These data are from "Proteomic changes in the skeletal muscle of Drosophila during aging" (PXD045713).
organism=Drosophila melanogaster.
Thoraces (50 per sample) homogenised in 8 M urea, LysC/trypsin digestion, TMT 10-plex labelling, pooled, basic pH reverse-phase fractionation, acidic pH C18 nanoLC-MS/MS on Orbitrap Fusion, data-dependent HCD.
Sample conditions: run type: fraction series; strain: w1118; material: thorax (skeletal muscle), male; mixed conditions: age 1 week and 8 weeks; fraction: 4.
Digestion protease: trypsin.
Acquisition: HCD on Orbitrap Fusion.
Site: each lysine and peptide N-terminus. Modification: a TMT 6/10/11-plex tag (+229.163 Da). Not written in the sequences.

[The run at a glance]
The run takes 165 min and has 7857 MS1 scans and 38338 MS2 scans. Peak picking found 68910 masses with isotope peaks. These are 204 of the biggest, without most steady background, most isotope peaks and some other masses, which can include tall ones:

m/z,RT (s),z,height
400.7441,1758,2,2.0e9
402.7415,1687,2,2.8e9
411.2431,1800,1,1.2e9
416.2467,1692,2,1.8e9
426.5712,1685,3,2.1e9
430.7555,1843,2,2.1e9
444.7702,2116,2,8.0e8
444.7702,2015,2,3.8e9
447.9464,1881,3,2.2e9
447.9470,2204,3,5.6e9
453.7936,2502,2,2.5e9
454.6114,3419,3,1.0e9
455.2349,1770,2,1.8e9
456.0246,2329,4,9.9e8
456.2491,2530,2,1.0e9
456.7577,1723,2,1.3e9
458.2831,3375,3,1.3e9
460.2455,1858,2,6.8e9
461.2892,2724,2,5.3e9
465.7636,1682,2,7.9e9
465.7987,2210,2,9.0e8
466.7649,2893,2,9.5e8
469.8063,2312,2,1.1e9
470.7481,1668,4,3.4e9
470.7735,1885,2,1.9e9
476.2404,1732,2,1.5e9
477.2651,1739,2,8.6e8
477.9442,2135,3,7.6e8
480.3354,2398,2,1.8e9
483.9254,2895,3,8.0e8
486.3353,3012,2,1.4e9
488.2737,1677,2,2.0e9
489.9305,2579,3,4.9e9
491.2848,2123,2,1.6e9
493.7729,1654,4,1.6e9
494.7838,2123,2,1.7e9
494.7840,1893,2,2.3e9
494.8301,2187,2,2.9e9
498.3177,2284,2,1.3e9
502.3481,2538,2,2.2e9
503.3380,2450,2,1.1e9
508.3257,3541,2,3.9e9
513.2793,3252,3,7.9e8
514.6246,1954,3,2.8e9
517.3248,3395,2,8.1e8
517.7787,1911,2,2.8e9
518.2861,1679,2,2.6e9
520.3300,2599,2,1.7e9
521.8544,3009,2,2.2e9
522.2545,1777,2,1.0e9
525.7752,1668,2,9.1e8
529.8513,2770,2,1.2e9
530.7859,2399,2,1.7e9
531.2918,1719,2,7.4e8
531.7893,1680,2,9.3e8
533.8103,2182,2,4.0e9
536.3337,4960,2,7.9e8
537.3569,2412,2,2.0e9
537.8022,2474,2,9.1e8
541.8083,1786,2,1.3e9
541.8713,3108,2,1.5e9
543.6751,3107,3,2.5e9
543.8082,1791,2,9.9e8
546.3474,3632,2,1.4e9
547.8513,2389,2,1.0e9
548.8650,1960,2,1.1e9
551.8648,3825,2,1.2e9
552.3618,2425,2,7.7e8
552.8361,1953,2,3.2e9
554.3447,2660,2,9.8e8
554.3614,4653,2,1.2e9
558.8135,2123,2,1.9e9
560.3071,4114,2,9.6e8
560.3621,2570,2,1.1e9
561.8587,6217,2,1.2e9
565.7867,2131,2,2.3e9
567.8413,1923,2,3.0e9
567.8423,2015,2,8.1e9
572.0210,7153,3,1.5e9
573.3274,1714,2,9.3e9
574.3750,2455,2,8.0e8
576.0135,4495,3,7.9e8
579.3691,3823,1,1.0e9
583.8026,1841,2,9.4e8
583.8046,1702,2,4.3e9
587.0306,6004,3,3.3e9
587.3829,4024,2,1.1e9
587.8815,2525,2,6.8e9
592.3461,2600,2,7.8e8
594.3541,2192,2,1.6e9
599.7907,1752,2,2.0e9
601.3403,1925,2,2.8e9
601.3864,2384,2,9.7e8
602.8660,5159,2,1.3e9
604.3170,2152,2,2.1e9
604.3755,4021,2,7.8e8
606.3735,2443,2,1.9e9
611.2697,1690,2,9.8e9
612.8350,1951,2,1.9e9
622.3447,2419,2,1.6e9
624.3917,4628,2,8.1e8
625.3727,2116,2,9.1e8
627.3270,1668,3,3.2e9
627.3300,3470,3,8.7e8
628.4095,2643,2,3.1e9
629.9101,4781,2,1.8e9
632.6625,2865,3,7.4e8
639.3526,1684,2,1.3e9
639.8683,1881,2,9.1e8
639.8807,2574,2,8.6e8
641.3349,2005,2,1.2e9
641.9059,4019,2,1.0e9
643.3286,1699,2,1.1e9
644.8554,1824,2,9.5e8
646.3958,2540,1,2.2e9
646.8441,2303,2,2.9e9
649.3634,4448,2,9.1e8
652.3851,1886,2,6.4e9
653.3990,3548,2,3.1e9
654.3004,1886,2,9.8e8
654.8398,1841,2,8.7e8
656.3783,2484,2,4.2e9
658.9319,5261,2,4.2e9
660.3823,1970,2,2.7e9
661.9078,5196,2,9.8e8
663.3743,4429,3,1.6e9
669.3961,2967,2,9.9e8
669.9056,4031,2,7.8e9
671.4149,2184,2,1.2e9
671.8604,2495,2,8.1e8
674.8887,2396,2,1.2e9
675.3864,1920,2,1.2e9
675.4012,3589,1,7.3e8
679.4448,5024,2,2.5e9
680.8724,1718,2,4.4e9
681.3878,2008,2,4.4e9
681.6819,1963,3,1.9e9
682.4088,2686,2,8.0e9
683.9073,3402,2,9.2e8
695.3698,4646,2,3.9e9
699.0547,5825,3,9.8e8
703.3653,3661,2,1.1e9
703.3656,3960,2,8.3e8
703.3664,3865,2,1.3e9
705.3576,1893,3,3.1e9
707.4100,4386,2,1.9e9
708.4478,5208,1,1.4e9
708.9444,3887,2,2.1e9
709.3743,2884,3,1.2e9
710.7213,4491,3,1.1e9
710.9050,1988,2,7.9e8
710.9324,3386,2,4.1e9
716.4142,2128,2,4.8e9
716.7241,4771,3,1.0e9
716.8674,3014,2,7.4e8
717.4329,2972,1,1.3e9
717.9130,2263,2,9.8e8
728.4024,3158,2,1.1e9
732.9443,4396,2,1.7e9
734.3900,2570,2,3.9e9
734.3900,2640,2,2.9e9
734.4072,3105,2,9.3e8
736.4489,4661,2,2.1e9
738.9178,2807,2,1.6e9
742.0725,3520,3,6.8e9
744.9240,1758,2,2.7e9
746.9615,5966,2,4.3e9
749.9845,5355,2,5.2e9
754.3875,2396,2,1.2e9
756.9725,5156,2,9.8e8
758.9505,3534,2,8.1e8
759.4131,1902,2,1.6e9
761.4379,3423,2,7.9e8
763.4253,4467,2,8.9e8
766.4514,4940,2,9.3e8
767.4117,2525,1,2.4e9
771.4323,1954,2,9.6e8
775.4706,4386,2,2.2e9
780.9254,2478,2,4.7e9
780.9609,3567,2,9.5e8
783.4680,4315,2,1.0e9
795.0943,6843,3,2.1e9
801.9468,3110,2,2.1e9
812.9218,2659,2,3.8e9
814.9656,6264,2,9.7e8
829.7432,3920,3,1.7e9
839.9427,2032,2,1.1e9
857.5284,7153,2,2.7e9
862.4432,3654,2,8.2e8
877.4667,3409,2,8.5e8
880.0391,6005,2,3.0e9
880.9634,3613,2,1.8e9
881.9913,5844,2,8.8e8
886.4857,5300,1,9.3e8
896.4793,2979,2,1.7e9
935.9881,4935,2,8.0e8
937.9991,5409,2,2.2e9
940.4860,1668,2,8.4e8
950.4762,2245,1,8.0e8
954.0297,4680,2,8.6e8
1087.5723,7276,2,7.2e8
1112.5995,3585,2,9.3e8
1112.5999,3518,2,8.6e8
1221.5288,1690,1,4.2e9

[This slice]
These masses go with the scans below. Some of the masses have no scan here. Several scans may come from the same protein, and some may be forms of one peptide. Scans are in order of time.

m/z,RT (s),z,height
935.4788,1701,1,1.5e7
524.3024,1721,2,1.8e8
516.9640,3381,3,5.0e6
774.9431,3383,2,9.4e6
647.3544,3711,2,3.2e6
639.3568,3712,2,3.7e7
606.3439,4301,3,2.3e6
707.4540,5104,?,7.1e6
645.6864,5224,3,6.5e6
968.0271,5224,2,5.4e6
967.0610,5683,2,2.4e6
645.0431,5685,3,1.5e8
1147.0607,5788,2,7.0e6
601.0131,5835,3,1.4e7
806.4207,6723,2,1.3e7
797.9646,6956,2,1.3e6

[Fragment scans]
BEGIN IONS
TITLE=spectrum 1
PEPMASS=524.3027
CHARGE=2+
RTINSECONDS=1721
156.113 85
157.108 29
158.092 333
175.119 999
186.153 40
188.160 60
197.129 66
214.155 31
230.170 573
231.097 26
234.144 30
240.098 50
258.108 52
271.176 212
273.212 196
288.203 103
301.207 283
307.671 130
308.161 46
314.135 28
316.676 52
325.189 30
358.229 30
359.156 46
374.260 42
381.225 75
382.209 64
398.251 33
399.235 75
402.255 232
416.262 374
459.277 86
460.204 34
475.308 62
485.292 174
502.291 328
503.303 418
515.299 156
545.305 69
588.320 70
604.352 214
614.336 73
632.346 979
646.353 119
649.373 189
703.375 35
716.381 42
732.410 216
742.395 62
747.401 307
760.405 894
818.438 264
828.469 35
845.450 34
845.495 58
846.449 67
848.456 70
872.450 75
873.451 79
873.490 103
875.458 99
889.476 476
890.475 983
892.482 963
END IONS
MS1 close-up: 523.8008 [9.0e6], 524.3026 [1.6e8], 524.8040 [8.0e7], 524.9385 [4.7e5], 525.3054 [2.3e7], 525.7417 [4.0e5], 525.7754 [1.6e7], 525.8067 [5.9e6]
Peptide matches:
1. ATTEQLR | very high
Protein: Protein lingerer (lig, Q86S05)
Ions assigned: [(157.108, "y1-H2O"), (158.092, "y1-NH3"), (175.119, "y1"), (230.170, "tag ion"), (231.097, "int TE"), (240.098, "int EQ-H2O"), (258.108, "int EQ"), (271.176, "y2-NH3"), (273.212, "a1"), (288.203, "y2"), (301.207, "b1"), (359.156, "int TEQ"), (374.260, "a2"), (398.251, "y3-H2O"), (399.235, "y3-NH3"), (402.255, "b2"), (416.262, "y3"), (460.204, "int TTEQ"), (475.308, "a3"), (485.292, "b3-H2O"), (503.303, "b3"), (515.299, "precursor-H2O^2"), (545.305, "y4"), (604.352, "a4"), (614.336, "b4-H2O"), (632.346, "b4"), (646.353, "y5"), (732.410, "a5"), (742.395, "b5-H2O"), (747.401, "y6"), (760.405, "b5"), (845.495, "a6"), (873.490, "b6")]

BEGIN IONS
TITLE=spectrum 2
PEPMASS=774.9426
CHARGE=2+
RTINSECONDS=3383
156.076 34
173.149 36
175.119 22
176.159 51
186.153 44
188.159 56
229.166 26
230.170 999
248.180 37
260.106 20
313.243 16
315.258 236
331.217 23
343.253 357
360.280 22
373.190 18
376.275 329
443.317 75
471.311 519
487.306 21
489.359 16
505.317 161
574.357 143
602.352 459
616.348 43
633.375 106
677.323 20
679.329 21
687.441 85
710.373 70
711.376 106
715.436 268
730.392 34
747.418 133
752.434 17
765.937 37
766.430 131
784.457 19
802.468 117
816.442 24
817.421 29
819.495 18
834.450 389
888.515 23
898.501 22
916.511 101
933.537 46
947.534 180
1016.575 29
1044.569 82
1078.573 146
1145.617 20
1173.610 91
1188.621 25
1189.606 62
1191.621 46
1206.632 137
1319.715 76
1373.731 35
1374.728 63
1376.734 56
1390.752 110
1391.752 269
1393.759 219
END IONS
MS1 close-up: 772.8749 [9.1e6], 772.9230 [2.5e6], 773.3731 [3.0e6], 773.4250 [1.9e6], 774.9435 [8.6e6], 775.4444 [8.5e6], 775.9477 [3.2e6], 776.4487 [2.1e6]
Peptide matches:
1. LQMISNQEK | very high
Protein: Isoform A of C-terminal-binding protein (CtBP, O46036-2)
Ions assigned: [(230.170, "tag ion"), (260.106, "int QM"), (315.258, "a1"), (343.253, "b1"), (373.190, "int QMI"), (376.275, "y1"), (443.317, "a2"), (471.311, "b2"), (487.306, "y2-H2O"), (505.317, "y2"), (574.357, "a3"), (602.352, "b3"), (616.348, "y3-NH3"), (633.375, "y3"), (687.441, "a4"), (715.436, "b4"), (730.392, "y4-NH3"), (747.418, "y4"), (765.937, "precursor-H2O^2"), (766.430, "precursor-NH3^2"), (784.457, "b5-H2O"), (802.468, "b5"), (816.442, "y5-H2O"), (817.421, "y5-NH3"), (834.450, "y5"), (888.515, "a6"), (898.501, "b6-H2O"), (916.511, "b6"), (947.534, "y6"), (1016.575, "a7"), (1044.569, "b7"), (1078.573, "y7"), (1145.617, "a8"), (1173.610, "b8"), (1188.621, "y8-H2O"), (1189.606, "y8-NH3"), (1206.632, "y8")]

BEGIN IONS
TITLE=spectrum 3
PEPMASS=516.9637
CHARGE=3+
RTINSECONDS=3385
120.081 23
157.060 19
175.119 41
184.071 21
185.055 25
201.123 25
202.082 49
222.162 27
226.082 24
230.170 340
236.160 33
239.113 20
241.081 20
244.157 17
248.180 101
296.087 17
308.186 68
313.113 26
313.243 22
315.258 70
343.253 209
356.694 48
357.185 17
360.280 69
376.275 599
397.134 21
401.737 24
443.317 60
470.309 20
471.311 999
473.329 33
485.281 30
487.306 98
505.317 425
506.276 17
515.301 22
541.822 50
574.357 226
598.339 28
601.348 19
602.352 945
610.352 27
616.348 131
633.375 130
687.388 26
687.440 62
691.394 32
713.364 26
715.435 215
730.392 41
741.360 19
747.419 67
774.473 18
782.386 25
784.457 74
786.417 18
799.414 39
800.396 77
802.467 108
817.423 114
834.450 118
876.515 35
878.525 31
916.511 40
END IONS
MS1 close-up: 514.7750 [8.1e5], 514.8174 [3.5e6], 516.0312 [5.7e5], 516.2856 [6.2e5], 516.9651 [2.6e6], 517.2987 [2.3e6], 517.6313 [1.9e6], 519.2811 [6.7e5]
The same neutral mass as scan 2, in a different charge state and at about the same time. Recurring here: that scan's b4, b5, b6, y1, y2, y3, y4 and y5.
Peptide matches:
1. LQMISNQEK | very high
Protein: Isoform A of C-terminal-binding protein (CtBP, O46036-2)
Ions assigned: [(184.071, "int SN-H2O"), (201.123, "int IS"), (202.082, "int SN"), (230.170, "tag ion"), (244.157, "y2-H2O^2"), (308.186, "y3-H2O^2"), (315.258, "a1"), (343.253, "b1"), (376.275, "y1"), (443.317, "a2"), (471.311, "b2"), (487.306, "y2-H2O"), (505.317, "y2"), (574.357, "a3"), (602.352, "b3"), (616.348, "y3-NH3"), (633.375, "y3"), (687.440, "a4"), (715.435, "b4"), (730.392, "y4-NH3"), (747.419, "y4"), (774.473, "a5"), (784.457, "b5-H2O"), (802.467, "b5"), (817.423, "y5-NH3"), (834.450, "y5"), (916.511, "b6")]

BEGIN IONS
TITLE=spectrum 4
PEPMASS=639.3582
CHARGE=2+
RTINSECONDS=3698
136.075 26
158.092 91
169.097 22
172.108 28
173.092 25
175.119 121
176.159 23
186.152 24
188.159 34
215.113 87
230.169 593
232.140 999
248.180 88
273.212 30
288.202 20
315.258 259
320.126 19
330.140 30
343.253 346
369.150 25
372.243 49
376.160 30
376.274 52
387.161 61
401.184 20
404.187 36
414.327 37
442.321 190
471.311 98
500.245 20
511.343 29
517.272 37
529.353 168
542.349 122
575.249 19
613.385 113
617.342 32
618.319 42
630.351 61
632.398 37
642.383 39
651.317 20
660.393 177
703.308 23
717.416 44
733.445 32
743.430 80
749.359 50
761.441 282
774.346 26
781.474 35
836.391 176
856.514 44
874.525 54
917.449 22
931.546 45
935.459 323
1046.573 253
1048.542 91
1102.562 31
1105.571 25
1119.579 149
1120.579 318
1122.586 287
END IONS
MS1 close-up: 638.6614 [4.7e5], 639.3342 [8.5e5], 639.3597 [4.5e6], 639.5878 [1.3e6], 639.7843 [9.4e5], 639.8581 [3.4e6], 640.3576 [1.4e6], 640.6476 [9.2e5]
Peptide matches:
1. IVSMTIGDGR | very high
Protein: Tripeptidyl-peptidase 2 (TppII, Q9V6K1)
Ions assigned: [(158.092, "y1-NH3"), (175.119, "y1"), (215.113, "y2-NH3"), (230.169, "tag ion"), (232.140, "y2"), (315.258, "a1"), (320.126, "int SMT"), (330.140, "y3-NH3"), (343.253, "b1"), (387.161, "y4-NH3"), (404.187, "y4"), (414.327, "a2"), (442.321, "b2"), (500.245, "y5-NH3"), (511.343, "b3-H2O"), (517.272, "y5"), (529.353, "b3"), (618.319, "y6"), (630.351, "precursor-H2O^2"), (632.398, "a4"), (642.383, "b4-H2O"), (660.393, "b4"), (733.445, "a5"), (743.430, "b5-H2O"), (749.359, "y7"), (761.441, "b5"), (836.391, "y8"), (856.514, "b6-H2O"), (874.525, "b6"), (917.449, "y9-H2O"), (931.546, "b7"), (935.459, "y9"), (1046.573, "b8")]

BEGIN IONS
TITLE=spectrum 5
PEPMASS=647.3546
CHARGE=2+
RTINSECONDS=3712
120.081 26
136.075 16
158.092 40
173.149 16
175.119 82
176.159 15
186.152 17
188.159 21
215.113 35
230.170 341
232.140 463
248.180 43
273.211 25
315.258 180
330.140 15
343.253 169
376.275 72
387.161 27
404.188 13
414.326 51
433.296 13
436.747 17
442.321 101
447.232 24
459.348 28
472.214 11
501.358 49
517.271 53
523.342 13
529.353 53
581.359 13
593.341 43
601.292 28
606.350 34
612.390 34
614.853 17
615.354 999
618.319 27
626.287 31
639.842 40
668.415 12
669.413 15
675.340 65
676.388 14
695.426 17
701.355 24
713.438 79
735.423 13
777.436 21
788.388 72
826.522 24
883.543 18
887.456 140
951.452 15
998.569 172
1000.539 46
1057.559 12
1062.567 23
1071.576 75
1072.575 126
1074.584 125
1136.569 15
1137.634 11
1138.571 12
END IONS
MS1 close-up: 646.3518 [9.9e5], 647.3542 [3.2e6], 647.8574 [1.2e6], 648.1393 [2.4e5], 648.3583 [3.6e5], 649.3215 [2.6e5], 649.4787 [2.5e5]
Relative to scan 4, this peptide measures about 15.99 Da heavier. Recurring here: that scan's b1, b2, b3, y1, y2, y4, y5 and y6. Moved by the same mass: scan 4's b4 to 676.388, b5 to 777.436, b8 to 1062.567, y9 to 951.452.
Peptide matches:
1. IVSM[Oxidation]TIGDGR | very high
Protein: Tripeptidyl-peptidase 2 (TppII, Q9V6K1)
Ions assigned: [(158.092, "y1-NH3"), (175.119, "y1"), (215.113, "y2-NH3"), (230.170, "tag ion"), (232.140, "y2"), (315.258, "a1"), (330.140, "y3-NH3"), (343.253, "b1"), (387.161, "y4-NH3"), (404.188, "y4"), (414.326, "a2"), (442.321, "b2"), (501.358, "a3"), (517.271, "y5"), (529.353, "b3"), (601.292, "y6-NH3"), (612.390, "b4-CH4SO"), (615.354, "precursor-CH4SO^2"), (618.319, "y6"), (676.388, "b4"), (701.355, "y7-CH4SO"), (713.438, "b5-CH4SO"), (777.436, "b5"), (788.388, "y8-CH4SO"), (826.522, "b6-CH4SO"), (883.543, "b7-CH4SO"), (887.456, "y9-CH4SO"), (951.452, "y9"), (998.569, "b8-CH4SO"), (1062.567, "b8")]

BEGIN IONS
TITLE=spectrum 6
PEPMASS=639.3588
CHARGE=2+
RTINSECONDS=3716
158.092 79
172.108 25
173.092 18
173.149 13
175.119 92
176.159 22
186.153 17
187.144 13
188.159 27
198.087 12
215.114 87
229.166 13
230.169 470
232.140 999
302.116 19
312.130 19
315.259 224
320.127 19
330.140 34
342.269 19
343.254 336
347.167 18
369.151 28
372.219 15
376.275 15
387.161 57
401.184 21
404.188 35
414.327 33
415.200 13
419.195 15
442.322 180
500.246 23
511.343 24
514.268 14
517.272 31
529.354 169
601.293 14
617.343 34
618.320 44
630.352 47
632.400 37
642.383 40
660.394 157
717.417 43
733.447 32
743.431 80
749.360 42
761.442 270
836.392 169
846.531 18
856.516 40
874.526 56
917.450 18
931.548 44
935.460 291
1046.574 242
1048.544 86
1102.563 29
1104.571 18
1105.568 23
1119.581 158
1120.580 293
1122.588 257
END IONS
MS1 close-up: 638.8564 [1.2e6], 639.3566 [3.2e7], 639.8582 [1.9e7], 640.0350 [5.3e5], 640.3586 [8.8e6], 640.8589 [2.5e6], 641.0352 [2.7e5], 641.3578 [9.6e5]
The same precursor as scan 4 and at about the same time. Shared peaks include scan 4's y1, y2, y4, y5, y6, y7, y8 and y9.
Peptide matches:
1. IVSMTIGDGR | very high
Protein: Tripeptidyl-peptidase 2 (TppII, Q9V6K1)
Ions assigned: [(158.092, "y1-NH3"), (175.119, "y1"), (215.114, "y2-NH3"), (230.169, "tag ion"), (232.140, "y2"), (302.116, "int SMT-H2O"), (315.259, "a1"), (320.127, "int SMT"), (330.140, "y3-NH3"), (343.254, "b1"), (347.167, "y3"), (387.161, "y4-NH3"), (404.188, "y4"), (414.327, "a2"), (419.195, "int VSMT"), (442.322, "b2"), (500.246, "y5-NH3"), (511.343, "b3-H2O"), (517.272, "y5"), (529.354, "b3"), (601.293, "y6-NH3"), (618.320, "y6"), (630.352, "precursor-H2O^2"), (632.400, "a4"), (642.383, "b4-H2O"), (660.394, "b4"), (733.447, "a5"), (743.431, "b5-H2O"), (749.360, "y7"), (761.442, "b5"), (836.392, "y8"), (846.531, "a6"), (856.516, "b6-H2O"), (874.526, "b6"), (917.450, "y9-H2O"), (931.548, "b7"), (935.460, "y9"), (1046.574, "b8")]

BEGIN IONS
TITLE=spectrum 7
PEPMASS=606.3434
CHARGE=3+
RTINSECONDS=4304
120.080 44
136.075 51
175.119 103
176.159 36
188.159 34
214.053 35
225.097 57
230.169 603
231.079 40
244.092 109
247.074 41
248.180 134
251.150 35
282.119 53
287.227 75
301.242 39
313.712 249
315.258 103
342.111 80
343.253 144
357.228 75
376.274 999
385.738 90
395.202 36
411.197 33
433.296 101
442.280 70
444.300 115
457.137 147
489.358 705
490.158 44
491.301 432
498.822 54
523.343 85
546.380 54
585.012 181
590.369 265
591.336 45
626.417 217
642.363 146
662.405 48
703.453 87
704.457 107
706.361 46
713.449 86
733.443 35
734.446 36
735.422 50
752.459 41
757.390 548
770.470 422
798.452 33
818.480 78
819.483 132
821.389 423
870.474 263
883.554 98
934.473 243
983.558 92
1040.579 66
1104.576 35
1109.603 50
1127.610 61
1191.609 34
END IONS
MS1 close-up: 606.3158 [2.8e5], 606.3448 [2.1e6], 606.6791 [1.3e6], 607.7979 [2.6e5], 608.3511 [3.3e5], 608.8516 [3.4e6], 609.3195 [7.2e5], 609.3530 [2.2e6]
Peptide matches:
1. ITM[Oxidation]DDLLGSHLK | very high
Protein: GH08677p (nmd, Q9VL02)
Ions assigned: [(225.097, "int SH"), (230.169, "tag ion"), (251.150, "int HL"), (282.119, "int GSH"), (313.712, "y3^2"), (315.258, "a1"), (343.253, "b1"), (357.228, "y4^2"), (376.274, "y1"), (385.738, "y5^2"), (395.202, "int LGSH"), (442.280, "y6^2"), (444.300, "b2"), (489.358, "y2"), (498.822, "y7^2"), (585.012, "precursor-CH4SO^3"), (591.336, "b3"), (626.417, "y3"), (642.363, "b4-CH4SO"), (706.361, "b4"), (713.449, "y4"), (752.459, "y5-H2O"), (757.390, "b5-CH4SO"), (770.470, "y5"), (821.389, "b5"), (870.474, "b6-CH4SO"), (883.554, "y6"), (934.473, "b6"), (983.558, "b7-CH4SO"), (1040.579, "b8-CH4SO"), (1104.576, "b8"), (1127.610, "b9-CH4SO"), (1191.609, "b9")]

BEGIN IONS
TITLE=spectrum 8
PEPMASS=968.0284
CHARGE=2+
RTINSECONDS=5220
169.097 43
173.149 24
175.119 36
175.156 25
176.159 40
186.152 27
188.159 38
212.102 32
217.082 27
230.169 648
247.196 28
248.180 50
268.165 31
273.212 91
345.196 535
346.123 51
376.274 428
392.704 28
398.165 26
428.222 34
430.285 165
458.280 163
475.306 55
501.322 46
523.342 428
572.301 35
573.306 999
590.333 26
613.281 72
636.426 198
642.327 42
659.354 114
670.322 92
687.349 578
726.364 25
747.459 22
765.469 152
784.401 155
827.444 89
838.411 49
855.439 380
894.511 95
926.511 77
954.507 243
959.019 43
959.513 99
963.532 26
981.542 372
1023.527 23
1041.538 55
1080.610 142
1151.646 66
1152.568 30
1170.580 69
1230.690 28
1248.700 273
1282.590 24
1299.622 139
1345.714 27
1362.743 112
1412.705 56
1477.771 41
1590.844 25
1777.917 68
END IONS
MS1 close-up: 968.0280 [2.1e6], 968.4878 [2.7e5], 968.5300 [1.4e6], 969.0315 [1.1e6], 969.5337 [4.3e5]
Peptide matches:
1. DIDNPAVSEEIFK | very high
Protein: GH10366p (dSLC5A2, Q961Q9)
Ions assigned: [(169.097, "int PA"), (212.102, "int NP"), (217.082, "int SE"), (230.169, "tag ion"), (268.165, "int PAV"), (345.196, "b1"), (346.123, "int SEE"), (376.274, "y1"), (398.165, "int DNPA"), (430.285, "a2"), (458.280, "b2"), (523.342, "y2"), (573.306, "b3"), (613.281, "int PAVSEE"), (636.426, "y3"), (659.354, "a4"), (670.322, "b4-NH3"), (687.349, "b4"), (747.459, "y4-H2O"), (765.469, "y4"), (784.401, "b5"), (827.444, "a6"), (838.411, "b6-NH3"), (855.439, "b6"), (894.511, "y5"), (926.511, "a7"), (954.507, "b7"), (959.019, "precursor-H2O^2"), (959.513, "precursor-NH3^2"), (963.532, "y6-H2O"), (981.542, "y6"), (1023.527, "b8-H2O"), (1041.538, "b8"), (1080.610, "y7"), (1151.646, "y8"), (1152.568, "b9-H2O"), (1170.580, "b9"), (1230.690, "y9-H2O"), (1248.700, "y9"), (1282.590, "b10-NH3"), (1299.622, "b10"), (1345.714, "y10-NH3"), (1362.743, "y10"), (1412.705, "b11"), (1477.771, "y11"), (1590.844, "y12")]

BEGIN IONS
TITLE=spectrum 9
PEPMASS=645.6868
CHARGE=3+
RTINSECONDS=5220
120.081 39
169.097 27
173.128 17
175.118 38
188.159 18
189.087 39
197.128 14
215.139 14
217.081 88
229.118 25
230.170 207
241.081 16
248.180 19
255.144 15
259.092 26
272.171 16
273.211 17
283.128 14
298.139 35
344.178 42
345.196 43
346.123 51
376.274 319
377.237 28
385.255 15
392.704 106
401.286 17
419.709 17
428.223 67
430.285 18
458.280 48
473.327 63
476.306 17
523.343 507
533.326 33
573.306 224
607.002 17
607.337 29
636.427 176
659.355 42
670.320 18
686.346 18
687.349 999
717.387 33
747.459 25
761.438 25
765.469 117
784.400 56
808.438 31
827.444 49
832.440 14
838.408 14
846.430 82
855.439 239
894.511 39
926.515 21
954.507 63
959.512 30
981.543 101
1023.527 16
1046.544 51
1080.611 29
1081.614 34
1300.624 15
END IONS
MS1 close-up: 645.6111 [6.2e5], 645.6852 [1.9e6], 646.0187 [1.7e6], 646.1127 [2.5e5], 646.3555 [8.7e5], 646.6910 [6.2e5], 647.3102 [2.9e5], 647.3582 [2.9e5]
Same neutral mass as scan 8, in a different charge state and at about the same time. Recurring here: scan 8's b7, y1, y2, y3, y4, y5, y6 and y7.
Peptide matches:
1. DIDNPAVSEEIFK | very high
Protein: GH10366p (dSLC5A2, Q961Q9)
Ions assigned: [(120.081, "immonium F"), (169.097, "int PA"), (189.087, "int SE-CO"), (217.081, "int SE"), (229.118, "int ID"), (230.170, "tag ion"), (241.081, "int EE-H2O"), (259.092, "int EE"), (345.196, "b1"), (346.123, "int SEE"), (376.274, "y1"), (430.285, "a2"), (458.280, "b2"), (523.343, "y2"), (573.306, "b3"), (636.427, "y3"), (659.355, "a4"), (670.320, "b4-NH3"), (687.349, "b4"), (747.459, "y4-H2O"), (765.469, "y4"), (784.400, "b5"), (827.444, "a6"), (838.408, "b6-NH3"), (855.439, "b6"), (894.511, "y5"), (926.515, "a7"), (954.507, "b7"), (981.543, "y6"), (1023.527, "b8-H2O"), (1080.611, "y7"), (1081.614, "y7 M+1")]

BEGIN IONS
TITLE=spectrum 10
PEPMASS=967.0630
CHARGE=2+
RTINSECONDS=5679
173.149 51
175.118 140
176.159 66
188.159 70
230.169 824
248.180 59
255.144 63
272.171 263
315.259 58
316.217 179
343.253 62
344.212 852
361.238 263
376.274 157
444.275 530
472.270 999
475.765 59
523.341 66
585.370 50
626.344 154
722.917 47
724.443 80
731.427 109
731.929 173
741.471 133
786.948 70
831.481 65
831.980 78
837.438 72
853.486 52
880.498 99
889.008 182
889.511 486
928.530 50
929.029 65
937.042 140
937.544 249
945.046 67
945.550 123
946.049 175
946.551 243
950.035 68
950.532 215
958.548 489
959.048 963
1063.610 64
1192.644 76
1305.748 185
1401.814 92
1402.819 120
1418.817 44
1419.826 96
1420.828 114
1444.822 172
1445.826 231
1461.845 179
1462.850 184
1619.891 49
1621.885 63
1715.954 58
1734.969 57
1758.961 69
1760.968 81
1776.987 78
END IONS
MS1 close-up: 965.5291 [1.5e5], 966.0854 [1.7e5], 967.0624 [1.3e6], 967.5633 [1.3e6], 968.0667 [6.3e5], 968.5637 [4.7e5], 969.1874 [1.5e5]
Peptide matches:
1. NQPGPNLLETVLRPR | very high
Protein: FI06453p (CT35755, A1ZAI8)
Ions assigned: [(175.118, "y1"), (230.169, "tag ion"), (255.144, "y2-NH3"), (272.171, "y2"), (316.217, "a1"), (344.212, "b1"), (444.275, "a2"), (472.270, "b2"), (523.341, "y4-H2O"), (626.344, "b4"), (722.917, "y13-NH3^2"), (724.443, "y6-NH3"), (731.427, "y13^2"), (731.929, "y13^2 M+1"), (741.471, "y6"), (786.948, "y14-NH3^2"), (831.481, "b13^2"), (831.980, "b13^2 M+1"), (837.438, "b6"), (853.486, "y7-NH3"), (958.548, "precursor-NH3^2"), (959.048, "precursor-NH3^2 M+1"), (1063.610, "b8"), (1192.644, "b9"), (1444.822, "y13-NH3"), (1445.826, "y13-NH3 M+1"), (1461.845, "y13"), (1462.850, "y13 M+1")]

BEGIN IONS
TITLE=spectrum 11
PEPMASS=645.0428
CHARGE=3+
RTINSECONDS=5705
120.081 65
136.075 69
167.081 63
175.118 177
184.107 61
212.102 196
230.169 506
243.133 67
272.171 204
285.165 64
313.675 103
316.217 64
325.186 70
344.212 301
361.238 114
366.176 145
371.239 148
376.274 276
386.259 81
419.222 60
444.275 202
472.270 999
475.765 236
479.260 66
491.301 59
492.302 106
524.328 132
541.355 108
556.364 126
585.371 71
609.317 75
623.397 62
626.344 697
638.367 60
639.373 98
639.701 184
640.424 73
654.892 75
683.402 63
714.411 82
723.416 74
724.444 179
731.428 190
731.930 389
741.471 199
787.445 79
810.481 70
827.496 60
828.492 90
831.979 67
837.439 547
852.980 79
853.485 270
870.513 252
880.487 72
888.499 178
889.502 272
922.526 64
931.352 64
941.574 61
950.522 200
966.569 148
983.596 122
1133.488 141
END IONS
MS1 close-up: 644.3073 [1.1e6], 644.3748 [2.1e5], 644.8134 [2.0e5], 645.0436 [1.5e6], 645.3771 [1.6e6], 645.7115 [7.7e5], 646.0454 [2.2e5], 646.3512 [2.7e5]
Same neutral mass as scan 10, in a different charge state and at about the same time. Recurring here: that scan's b1, b2, b4, b6, y1, y2, y6 and y13^2.
Peptide matches:
1. NQPGPNLLETVLRPR | very high
Protein: FI06453p (CT35755, A1ZAI8)
Ions assigned: [(175.118, "y1"), (184.107, "int PN-CO"), (212.102, "int PN"), (230.169, "tag ion"), (243.133, "int LE"), (272.171, "y2"), (316.217, "a1"), (325.186, "int PNL"), (344.212, "b1"), (366.176, "int PGPN"), (371.239, "y6^2"), (444.275, "a2"), (472.270, "b2"), (479.260, "int PGPNL"), (492.302, "y8^2"), (524.328, "y4-NH3"), (541.355, "y4"), (609.317, "b4-NH3"), (623.397, "y5-NH3"), (626.344, "b4"), (639.373, "precursor-NH3^3"), (639.701, "precursor-NH3^3 M+1"), (640.424, "y5"), (724.444, "y6-NH3"), (731.428, "y13^2"), (741.471, "y6"), (837.439, "b6"), (853.485, "y7-NH3"), (870.513, "y7"), (922.526, "a7"), (950.522, "b7"), (966.569, "y8-NH3"), (983.596, "y8")]

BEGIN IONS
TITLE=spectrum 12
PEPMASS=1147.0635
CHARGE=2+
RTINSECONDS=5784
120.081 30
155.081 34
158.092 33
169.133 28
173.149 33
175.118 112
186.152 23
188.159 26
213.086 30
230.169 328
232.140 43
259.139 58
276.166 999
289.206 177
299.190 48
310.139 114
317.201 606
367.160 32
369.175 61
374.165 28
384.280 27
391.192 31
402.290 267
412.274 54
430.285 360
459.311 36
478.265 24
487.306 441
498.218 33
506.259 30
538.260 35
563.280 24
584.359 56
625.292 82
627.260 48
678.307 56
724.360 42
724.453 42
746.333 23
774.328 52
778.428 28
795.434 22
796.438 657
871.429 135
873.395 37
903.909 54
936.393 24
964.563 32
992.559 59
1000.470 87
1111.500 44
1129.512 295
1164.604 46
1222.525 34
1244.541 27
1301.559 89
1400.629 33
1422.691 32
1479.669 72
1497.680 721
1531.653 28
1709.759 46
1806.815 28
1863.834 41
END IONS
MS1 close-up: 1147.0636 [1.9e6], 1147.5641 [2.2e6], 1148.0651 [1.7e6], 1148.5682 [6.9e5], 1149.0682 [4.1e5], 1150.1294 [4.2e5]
Peptide matches:
1. SIGPPDPVGDEEFVSFDTR | very high
Protein: Small ribosomal subunit protein uS5m (mRpS5, Q8SYP9)
Ions assigned: [(120.081, "immonium F"), (155.081, "int GP"), (158.092, "y1-NH3"), (175.118, "y1"), (213.086, "int PD"), (230.169, "tag ion"), (259.139, "y2-NH3"), (276.166, "y2"), (289.206, "a1"), (310.139, "int PPD"), (317.201, "b1"), (367.160, "int GPPD"), (369.175, "int DPVG"), (374.165, "y3-NH3"), (391.192, "y3"), (402.290, "a2"), (412.274, "b2-H2O"), (430.285, "b2"), (459.311, "a3"), (487.306, "b3"), (498.218, "int PVGDE"), (506.259, "int PPDPV"), (538.260, "y4"), (563.280, "int PPDPVG"), (584.359, "b4"), (625.292, "y5"), (627.260, "int PVGDEE"), (724.360, "y6"), (778.428, "b6-H2O"), (796.438, "b6"), (871.429, "y7"), (903.909, "y16^2"), (964.563, "a8"), (992.559, "b8"), (1000.470, "y8"), (1111.500, "y9-H2O"), (1129.512, "y9"), (1164.604, "b10"), (1244.541, "y10"), (1301.559, "y11"), (1400.629, "y12"), (1422.691, "b12"), (1479.669, "y13-H2O"), (1497.680, "y13"), (1709.759, "y15"), (1806.815, "y16"), (1863.834, "y17")]

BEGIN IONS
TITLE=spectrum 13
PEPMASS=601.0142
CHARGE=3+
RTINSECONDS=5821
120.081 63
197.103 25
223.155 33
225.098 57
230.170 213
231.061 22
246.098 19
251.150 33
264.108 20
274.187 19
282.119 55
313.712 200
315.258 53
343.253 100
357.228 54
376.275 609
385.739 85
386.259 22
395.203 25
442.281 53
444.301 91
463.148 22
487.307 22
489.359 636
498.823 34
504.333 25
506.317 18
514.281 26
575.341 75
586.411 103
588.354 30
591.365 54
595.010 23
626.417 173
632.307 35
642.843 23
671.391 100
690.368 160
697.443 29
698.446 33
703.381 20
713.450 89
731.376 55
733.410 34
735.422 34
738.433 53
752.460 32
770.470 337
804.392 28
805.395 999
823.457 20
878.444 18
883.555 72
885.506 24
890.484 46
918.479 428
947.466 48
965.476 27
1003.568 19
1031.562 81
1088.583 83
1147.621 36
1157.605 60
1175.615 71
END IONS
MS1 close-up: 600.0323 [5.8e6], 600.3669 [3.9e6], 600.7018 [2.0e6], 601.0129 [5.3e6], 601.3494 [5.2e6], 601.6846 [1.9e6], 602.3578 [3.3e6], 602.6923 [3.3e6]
Compared with scan 7, this peptide measures about 15.99 Da lighter. Recurring here: that scan's y3^2, y4, y4^2, y5, y5^2, y6, y6^2 and y7^2. Moved by the same mass: that scan's b3 to 575.341, b4 to 690.368, b5 to 805.395, b6 to 918.479, b8 to 1088.583.
Peptide matches:
1. ITMDDLLGSHLK | very high
Protein: GH08677p (nmd, Q9VL02)
Ions assigned: [(197.103, "int SH-CO"), (223.155, "int HL-CO"), (225.098, "int SH"), (230.170, "tag ion"), (231.061, "int DD"), (251.150, "int HL"), (264.108, "int GSH-H2O"), (282.119, "int GSH"), (313.712, "y3^2"), (315.258, "a1"), (343.253, "b1"), (357.228, "y4^2"), (376.275, "y1"), (385.739, "y5^2"), (395.203, "int LGSH"), (442.281, "y6^2"), (444.301, "b2"), (463.148, "int TMDD"), (489.359, "y2"), (498.823, "y7^2"), (575.341, "b3"), (595.010, "precursor-H2O^3"), (626.417, "y3"), (690.368, "b4"), (713.450, "y4"), (752.460, "y5-H2O"), (770.470, "y5"), (805.395, "b5"), (883.555, "y6"), (890.484, "a6"), (918.479, "b6"), (1003.568, "a7"), (1031.562, "b7"), (1088.583, "b8"), (1147.621, "a9"), (1157.605, "b9-H2O"), (1175.615, "b9")]

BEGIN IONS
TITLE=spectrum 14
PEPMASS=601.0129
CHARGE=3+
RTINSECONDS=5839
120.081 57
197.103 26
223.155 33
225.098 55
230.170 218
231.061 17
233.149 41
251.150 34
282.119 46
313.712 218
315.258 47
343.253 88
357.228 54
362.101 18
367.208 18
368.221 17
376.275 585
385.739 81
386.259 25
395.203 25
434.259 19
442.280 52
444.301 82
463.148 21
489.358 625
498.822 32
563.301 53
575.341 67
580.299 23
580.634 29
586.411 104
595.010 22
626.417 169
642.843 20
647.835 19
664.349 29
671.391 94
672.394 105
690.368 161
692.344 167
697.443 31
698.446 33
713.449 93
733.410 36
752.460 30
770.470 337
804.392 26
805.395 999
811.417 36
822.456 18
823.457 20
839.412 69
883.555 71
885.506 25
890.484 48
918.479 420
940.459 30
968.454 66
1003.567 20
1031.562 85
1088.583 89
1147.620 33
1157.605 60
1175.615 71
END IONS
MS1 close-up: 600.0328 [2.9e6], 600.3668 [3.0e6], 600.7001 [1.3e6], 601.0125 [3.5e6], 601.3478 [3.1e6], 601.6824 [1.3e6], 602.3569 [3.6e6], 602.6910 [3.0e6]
The same precursor as scan 13 and at about the same time. Shared peaks include that scan's y3^2, y4, y4^2, y5, y5^2, y6, y6^2 and y7^2.
Peptide matches:
1. ITMDDLLGSHLK | very high
Protein: GH08677p (nmd, Q9VL02)
Ions assigned: [(197.103, "int SH-CO"), (223.155, "int HL-CO"), (225.098, "int SH"), (230.170, "tag ion"), (231.061, "int DD"), (251.150, "int HL"), (282.119, "int GSH"), (313.712, "y3^2"), (315.258, "a1"), (343.253, "b1"), (357.228, "y4^2"), (362.101, "int MDD"), (376.275, "y1"), (385.739, "y5^2"), (395.203, "int LGSH"), (442.280, "y6^2"), (444.301, "b2"), (463.148, "int TMDD"), (489.358, "y2"), (498.822, "y7^2"), (575.341, "b3"), (595.010, "precursor-H2O^3"), (626.417, "y3"), (647.835, "b10-H2O^2"), (690.368, "b4"), (713.449, "y4"), (752.460, "y5-H2O"), (770.470, "y5"), (805.395, "b5"), (883.555, "y6"), (890.484, "a6"), (918.479, "b6"), (1003.567, "a7"), (1031.562, "b7"), (1088.583, "b8"), (1147.620, "a9"), (1157.605, "b9-H2O"), (1175.615, "b9")]

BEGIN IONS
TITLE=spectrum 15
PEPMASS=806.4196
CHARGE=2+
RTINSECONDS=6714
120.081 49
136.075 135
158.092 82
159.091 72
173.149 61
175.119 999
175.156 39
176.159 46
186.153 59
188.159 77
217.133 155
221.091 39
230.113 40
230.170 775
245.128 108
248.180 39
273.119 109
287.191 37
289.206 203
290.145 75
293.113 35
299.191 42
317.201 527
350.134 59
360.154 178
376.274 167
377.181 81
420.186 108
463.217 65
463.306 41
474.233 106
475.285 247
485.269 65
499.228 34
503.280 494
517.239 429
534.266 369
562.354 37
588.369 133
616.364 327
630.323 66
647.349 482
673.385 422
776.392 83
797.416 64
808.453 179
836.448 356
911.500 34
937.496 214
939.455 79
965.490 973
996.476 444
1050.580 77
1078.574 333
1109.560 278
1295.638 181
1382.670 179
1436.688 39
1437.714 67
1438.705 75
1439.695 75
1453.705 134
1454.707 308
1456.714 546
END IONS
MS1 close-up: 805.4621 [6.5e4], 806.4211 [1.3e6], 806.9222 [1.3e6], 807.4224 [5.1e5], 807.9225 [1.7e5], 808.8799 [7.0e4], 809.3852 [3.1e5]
Peptide matches:
1. SWLGYELPFDR | very high
Protein: Holocytochrome c-type synthase (Cchl, Q9VD55)
Ions assigned: [(120.081, "immonium F"), (136.075, "immonium Y"), (158.092, "y1-NH3"), (159.091, "immonium W"), (175.119, "y1"), (217.133, "int PF-CO"), (221.091, "int GY"), (230.170, "tag ion"), (245.128, "int PF"), (273.119, "y2-NH3"), (289.206, "a1"), (290.145, "y2"), (293.113, "int YE"), (317.201, "b1"), (350.134, "int GYE"), (360.154, "int PFD"), (420.186, "y3-NH3"), (463.217, "int LGYE"), (475.285, "a2"), (485.269, "b2-H2O"), (503.280, "b2"), (517.239, "y4-NH3"), (534.266, "y4"), (588.369, "a3"), (616.364, "b3"), (630.323, "y5-NH3"), (647.349, "y5"), (673.385, "b4"), (776.392, "y6"), (797.416, "precursor-H2O^2"), (808.453, "a5"), (836.448, "b5"), (937.496, "a6"), (939.455, "y7"), (965.490, "b6"), (996.476, "y8"), (1050.580, "a7"), (1078.574, "b7"), (1109.560, "y9"), (1295.638, "y10"), (1437.714, "b10")]

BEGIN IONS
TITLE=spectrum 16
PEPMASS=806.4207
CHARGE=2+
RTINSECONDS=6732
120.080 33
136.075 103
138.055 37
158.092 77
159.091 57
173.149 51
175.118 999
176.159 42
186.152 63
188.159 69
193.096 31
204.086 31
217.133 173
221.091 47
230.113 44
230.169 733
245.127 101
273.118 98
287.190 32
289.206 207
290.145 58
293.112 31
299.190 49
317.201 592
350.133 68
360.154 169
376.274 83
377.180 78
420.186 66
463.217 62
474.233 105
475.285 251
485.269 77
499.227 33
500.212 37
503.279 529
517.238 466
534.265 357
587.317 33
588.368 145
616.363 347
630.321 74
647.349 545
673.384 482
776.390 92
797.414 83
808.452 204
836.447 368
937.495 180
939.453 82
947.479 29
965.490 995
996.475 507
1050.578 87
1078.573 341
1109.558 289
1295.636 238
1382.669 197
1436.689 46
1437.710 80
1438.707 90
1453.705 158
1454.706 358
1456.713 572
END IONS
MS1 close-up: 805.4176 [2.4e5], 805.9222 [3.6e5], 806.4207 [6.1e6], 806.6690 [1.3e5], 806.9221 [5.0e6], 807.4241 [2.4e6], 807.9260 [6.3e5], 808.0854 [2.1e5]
The same precursor as scan 15 and at about the same time. Shared peaks include scan 15's y2, y4, y5, y6, y7, y8, y9 and y10.
Peptide matches:
1. SWLGYELPFDR | very high
Protein: Holocytochrome c-type synthase (Cchl, Q9VD55)
Ions assigned: [(120.080, "immonium F"), (136.075, "immonium Y"), (158.092, "y1-NH3"), (159.091, "immonium W"), (175.118, "y1"), (193.096, "int GY-CO"), (217.133, "int PF-CO"), (221.091, "int GY"), (230.169, "tag ion"), (245.127, "int PF"), (273.118, "y2-NH3"), (289.206, "a1"), (290.145, "y2"), (293.112, "int YE"), (317.201, "b1"), (350.133, "int GYE"), (360.154, "int PFD"), (420.186, "y3-NH3"), (463.217, "int LGYE"), (475.285, "a2"), (485.269, "b2-H2O"), (503.279, "b2"), (517.238, "y4-NH3"), (534.265, "y4"), (588.368, "a3"), (616.363, "b3"), (630.321, "y5-NH3"), (647.349, "y5"), (673.384, "b4"), (776.390, "y6"), (797.414, "precursor-H2O^2"), (808.452, "a5"), (836.447, "b5"), (937.495, "a6"), (939.453, "y7"), (947.479, "b6-H2O"), (965.490, "b6"), (996.475, "y8"), (1050.578, "a7"), (1078.573, "b7"), (1109.558, "y9"), (1295.636, "y10"), (1437.710, "b10"), (1438.707, "b10 M+1")]

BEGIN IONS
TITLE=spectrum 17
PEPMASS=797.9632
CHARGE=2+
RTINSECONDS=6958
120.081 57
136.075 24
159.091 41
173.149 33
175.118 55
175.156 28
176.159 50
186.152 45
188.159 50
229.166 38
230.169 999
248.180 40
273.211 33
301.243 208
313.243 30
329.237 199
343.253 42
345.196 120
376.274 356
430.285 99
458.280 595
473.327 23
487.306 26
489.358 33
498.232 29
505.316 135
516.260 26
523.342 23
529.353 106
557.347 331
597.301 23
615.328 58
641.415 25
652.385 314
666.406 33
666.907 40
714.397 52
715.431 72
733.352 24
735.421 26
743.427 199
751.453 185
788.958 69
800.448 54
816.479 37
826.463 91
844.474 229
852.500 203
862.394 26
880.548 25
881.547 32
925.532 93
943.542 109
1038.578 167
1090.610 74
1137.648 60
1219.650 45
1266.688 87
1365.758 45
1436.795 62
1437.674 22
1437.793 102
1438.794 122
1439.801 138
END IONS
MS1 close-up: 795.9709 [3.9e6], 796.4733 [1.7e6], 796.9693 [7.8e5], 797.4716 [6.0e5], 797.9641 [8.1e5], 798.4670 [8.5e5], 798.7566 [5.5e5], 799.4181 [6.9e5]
Peptide matches:
1. VEVWTVFEK | very high
Protein: RNA helicase aquarius (salsa, Q7KSN8)
Ions assigned: [(120.081, "immonium F"), (159.091, "immonium W"), (230.169, "tag ion"), (301.243, "a1"), (329.237, "b1"), (376.274, "y1"), (430.285, "a2"), (458.280, "b2"), (487.306, "y2-H2O"), (505.316, "y2"), (529.353, "a3"), (557.347, "b3"), (652.385, "y3"), (715.431, "a4"), (743.427, "b4"), (751.453, "y4"), (788.958, "precursor-H2O^2"), (816.479, "a5"), (826.463, "b5-H2O"), (844.474, "b5"), (852.500, "y5"), (925.532, "b6-H2O"), (943.542, "b6"), (1038.578, "y6"), (1090.610, "b7"), (1137.648, "y7"), (1219.650, "b8"), (1266.688, "y8")]

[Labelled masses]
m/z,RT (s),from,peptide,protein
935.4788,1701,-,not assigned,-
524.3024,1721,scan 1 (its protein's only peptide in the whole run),ATTEQLR,lig (rests on one peptide)
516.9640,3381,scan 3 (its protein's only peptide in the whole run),LQMISNQEK,CtBP (rests on one peptide)
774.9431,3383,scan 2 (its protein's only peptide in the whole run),LQMISNQEK,CtBP (rests on one peptide)
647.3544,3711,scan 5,IVSM[Oxidation]TIGDGR,TppII
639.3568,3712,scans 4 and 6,IVSMTIGDGR,TppII
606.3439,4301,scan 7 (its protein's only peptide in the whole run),ITM[Oxidation]DDLLGSHLK,nmd (rests on one peptide)
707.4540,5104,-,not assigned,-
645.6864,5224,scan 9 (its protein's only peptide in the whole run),DIDNPAVSEEIFK,dSLC5A2 (rests on one peptide)
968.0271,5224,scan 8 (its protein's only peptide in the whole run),DIDNPAVSEEIFK,dSLC5A2 (rests on one peptide)
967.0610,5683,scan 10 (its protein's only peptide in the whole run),NQPGPNLLETVLRPR,FI06453p (A1ZAI8) (rests on one peptide)
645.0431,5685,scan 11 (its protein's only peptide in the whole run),NQPGPNLLETVLRPR,FI06453p (A1ZAI8) (rests on one peptide)
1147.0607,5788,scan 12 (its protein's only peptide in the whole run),SIGPPDPVGDEEFVSFDTR,mRpS5 (rests on one peptide)
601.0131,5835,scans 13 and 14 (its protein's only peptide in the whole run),ITMDDLLGSHLK,nmd (rests on one peptide)
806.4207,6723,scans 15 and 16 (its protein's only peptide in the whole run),SWLGYELPFDR,Cchl (rests on one peptide)
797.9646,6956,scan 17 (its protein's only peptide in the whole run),VEVWTVFEK,salsa (rests on one peptide)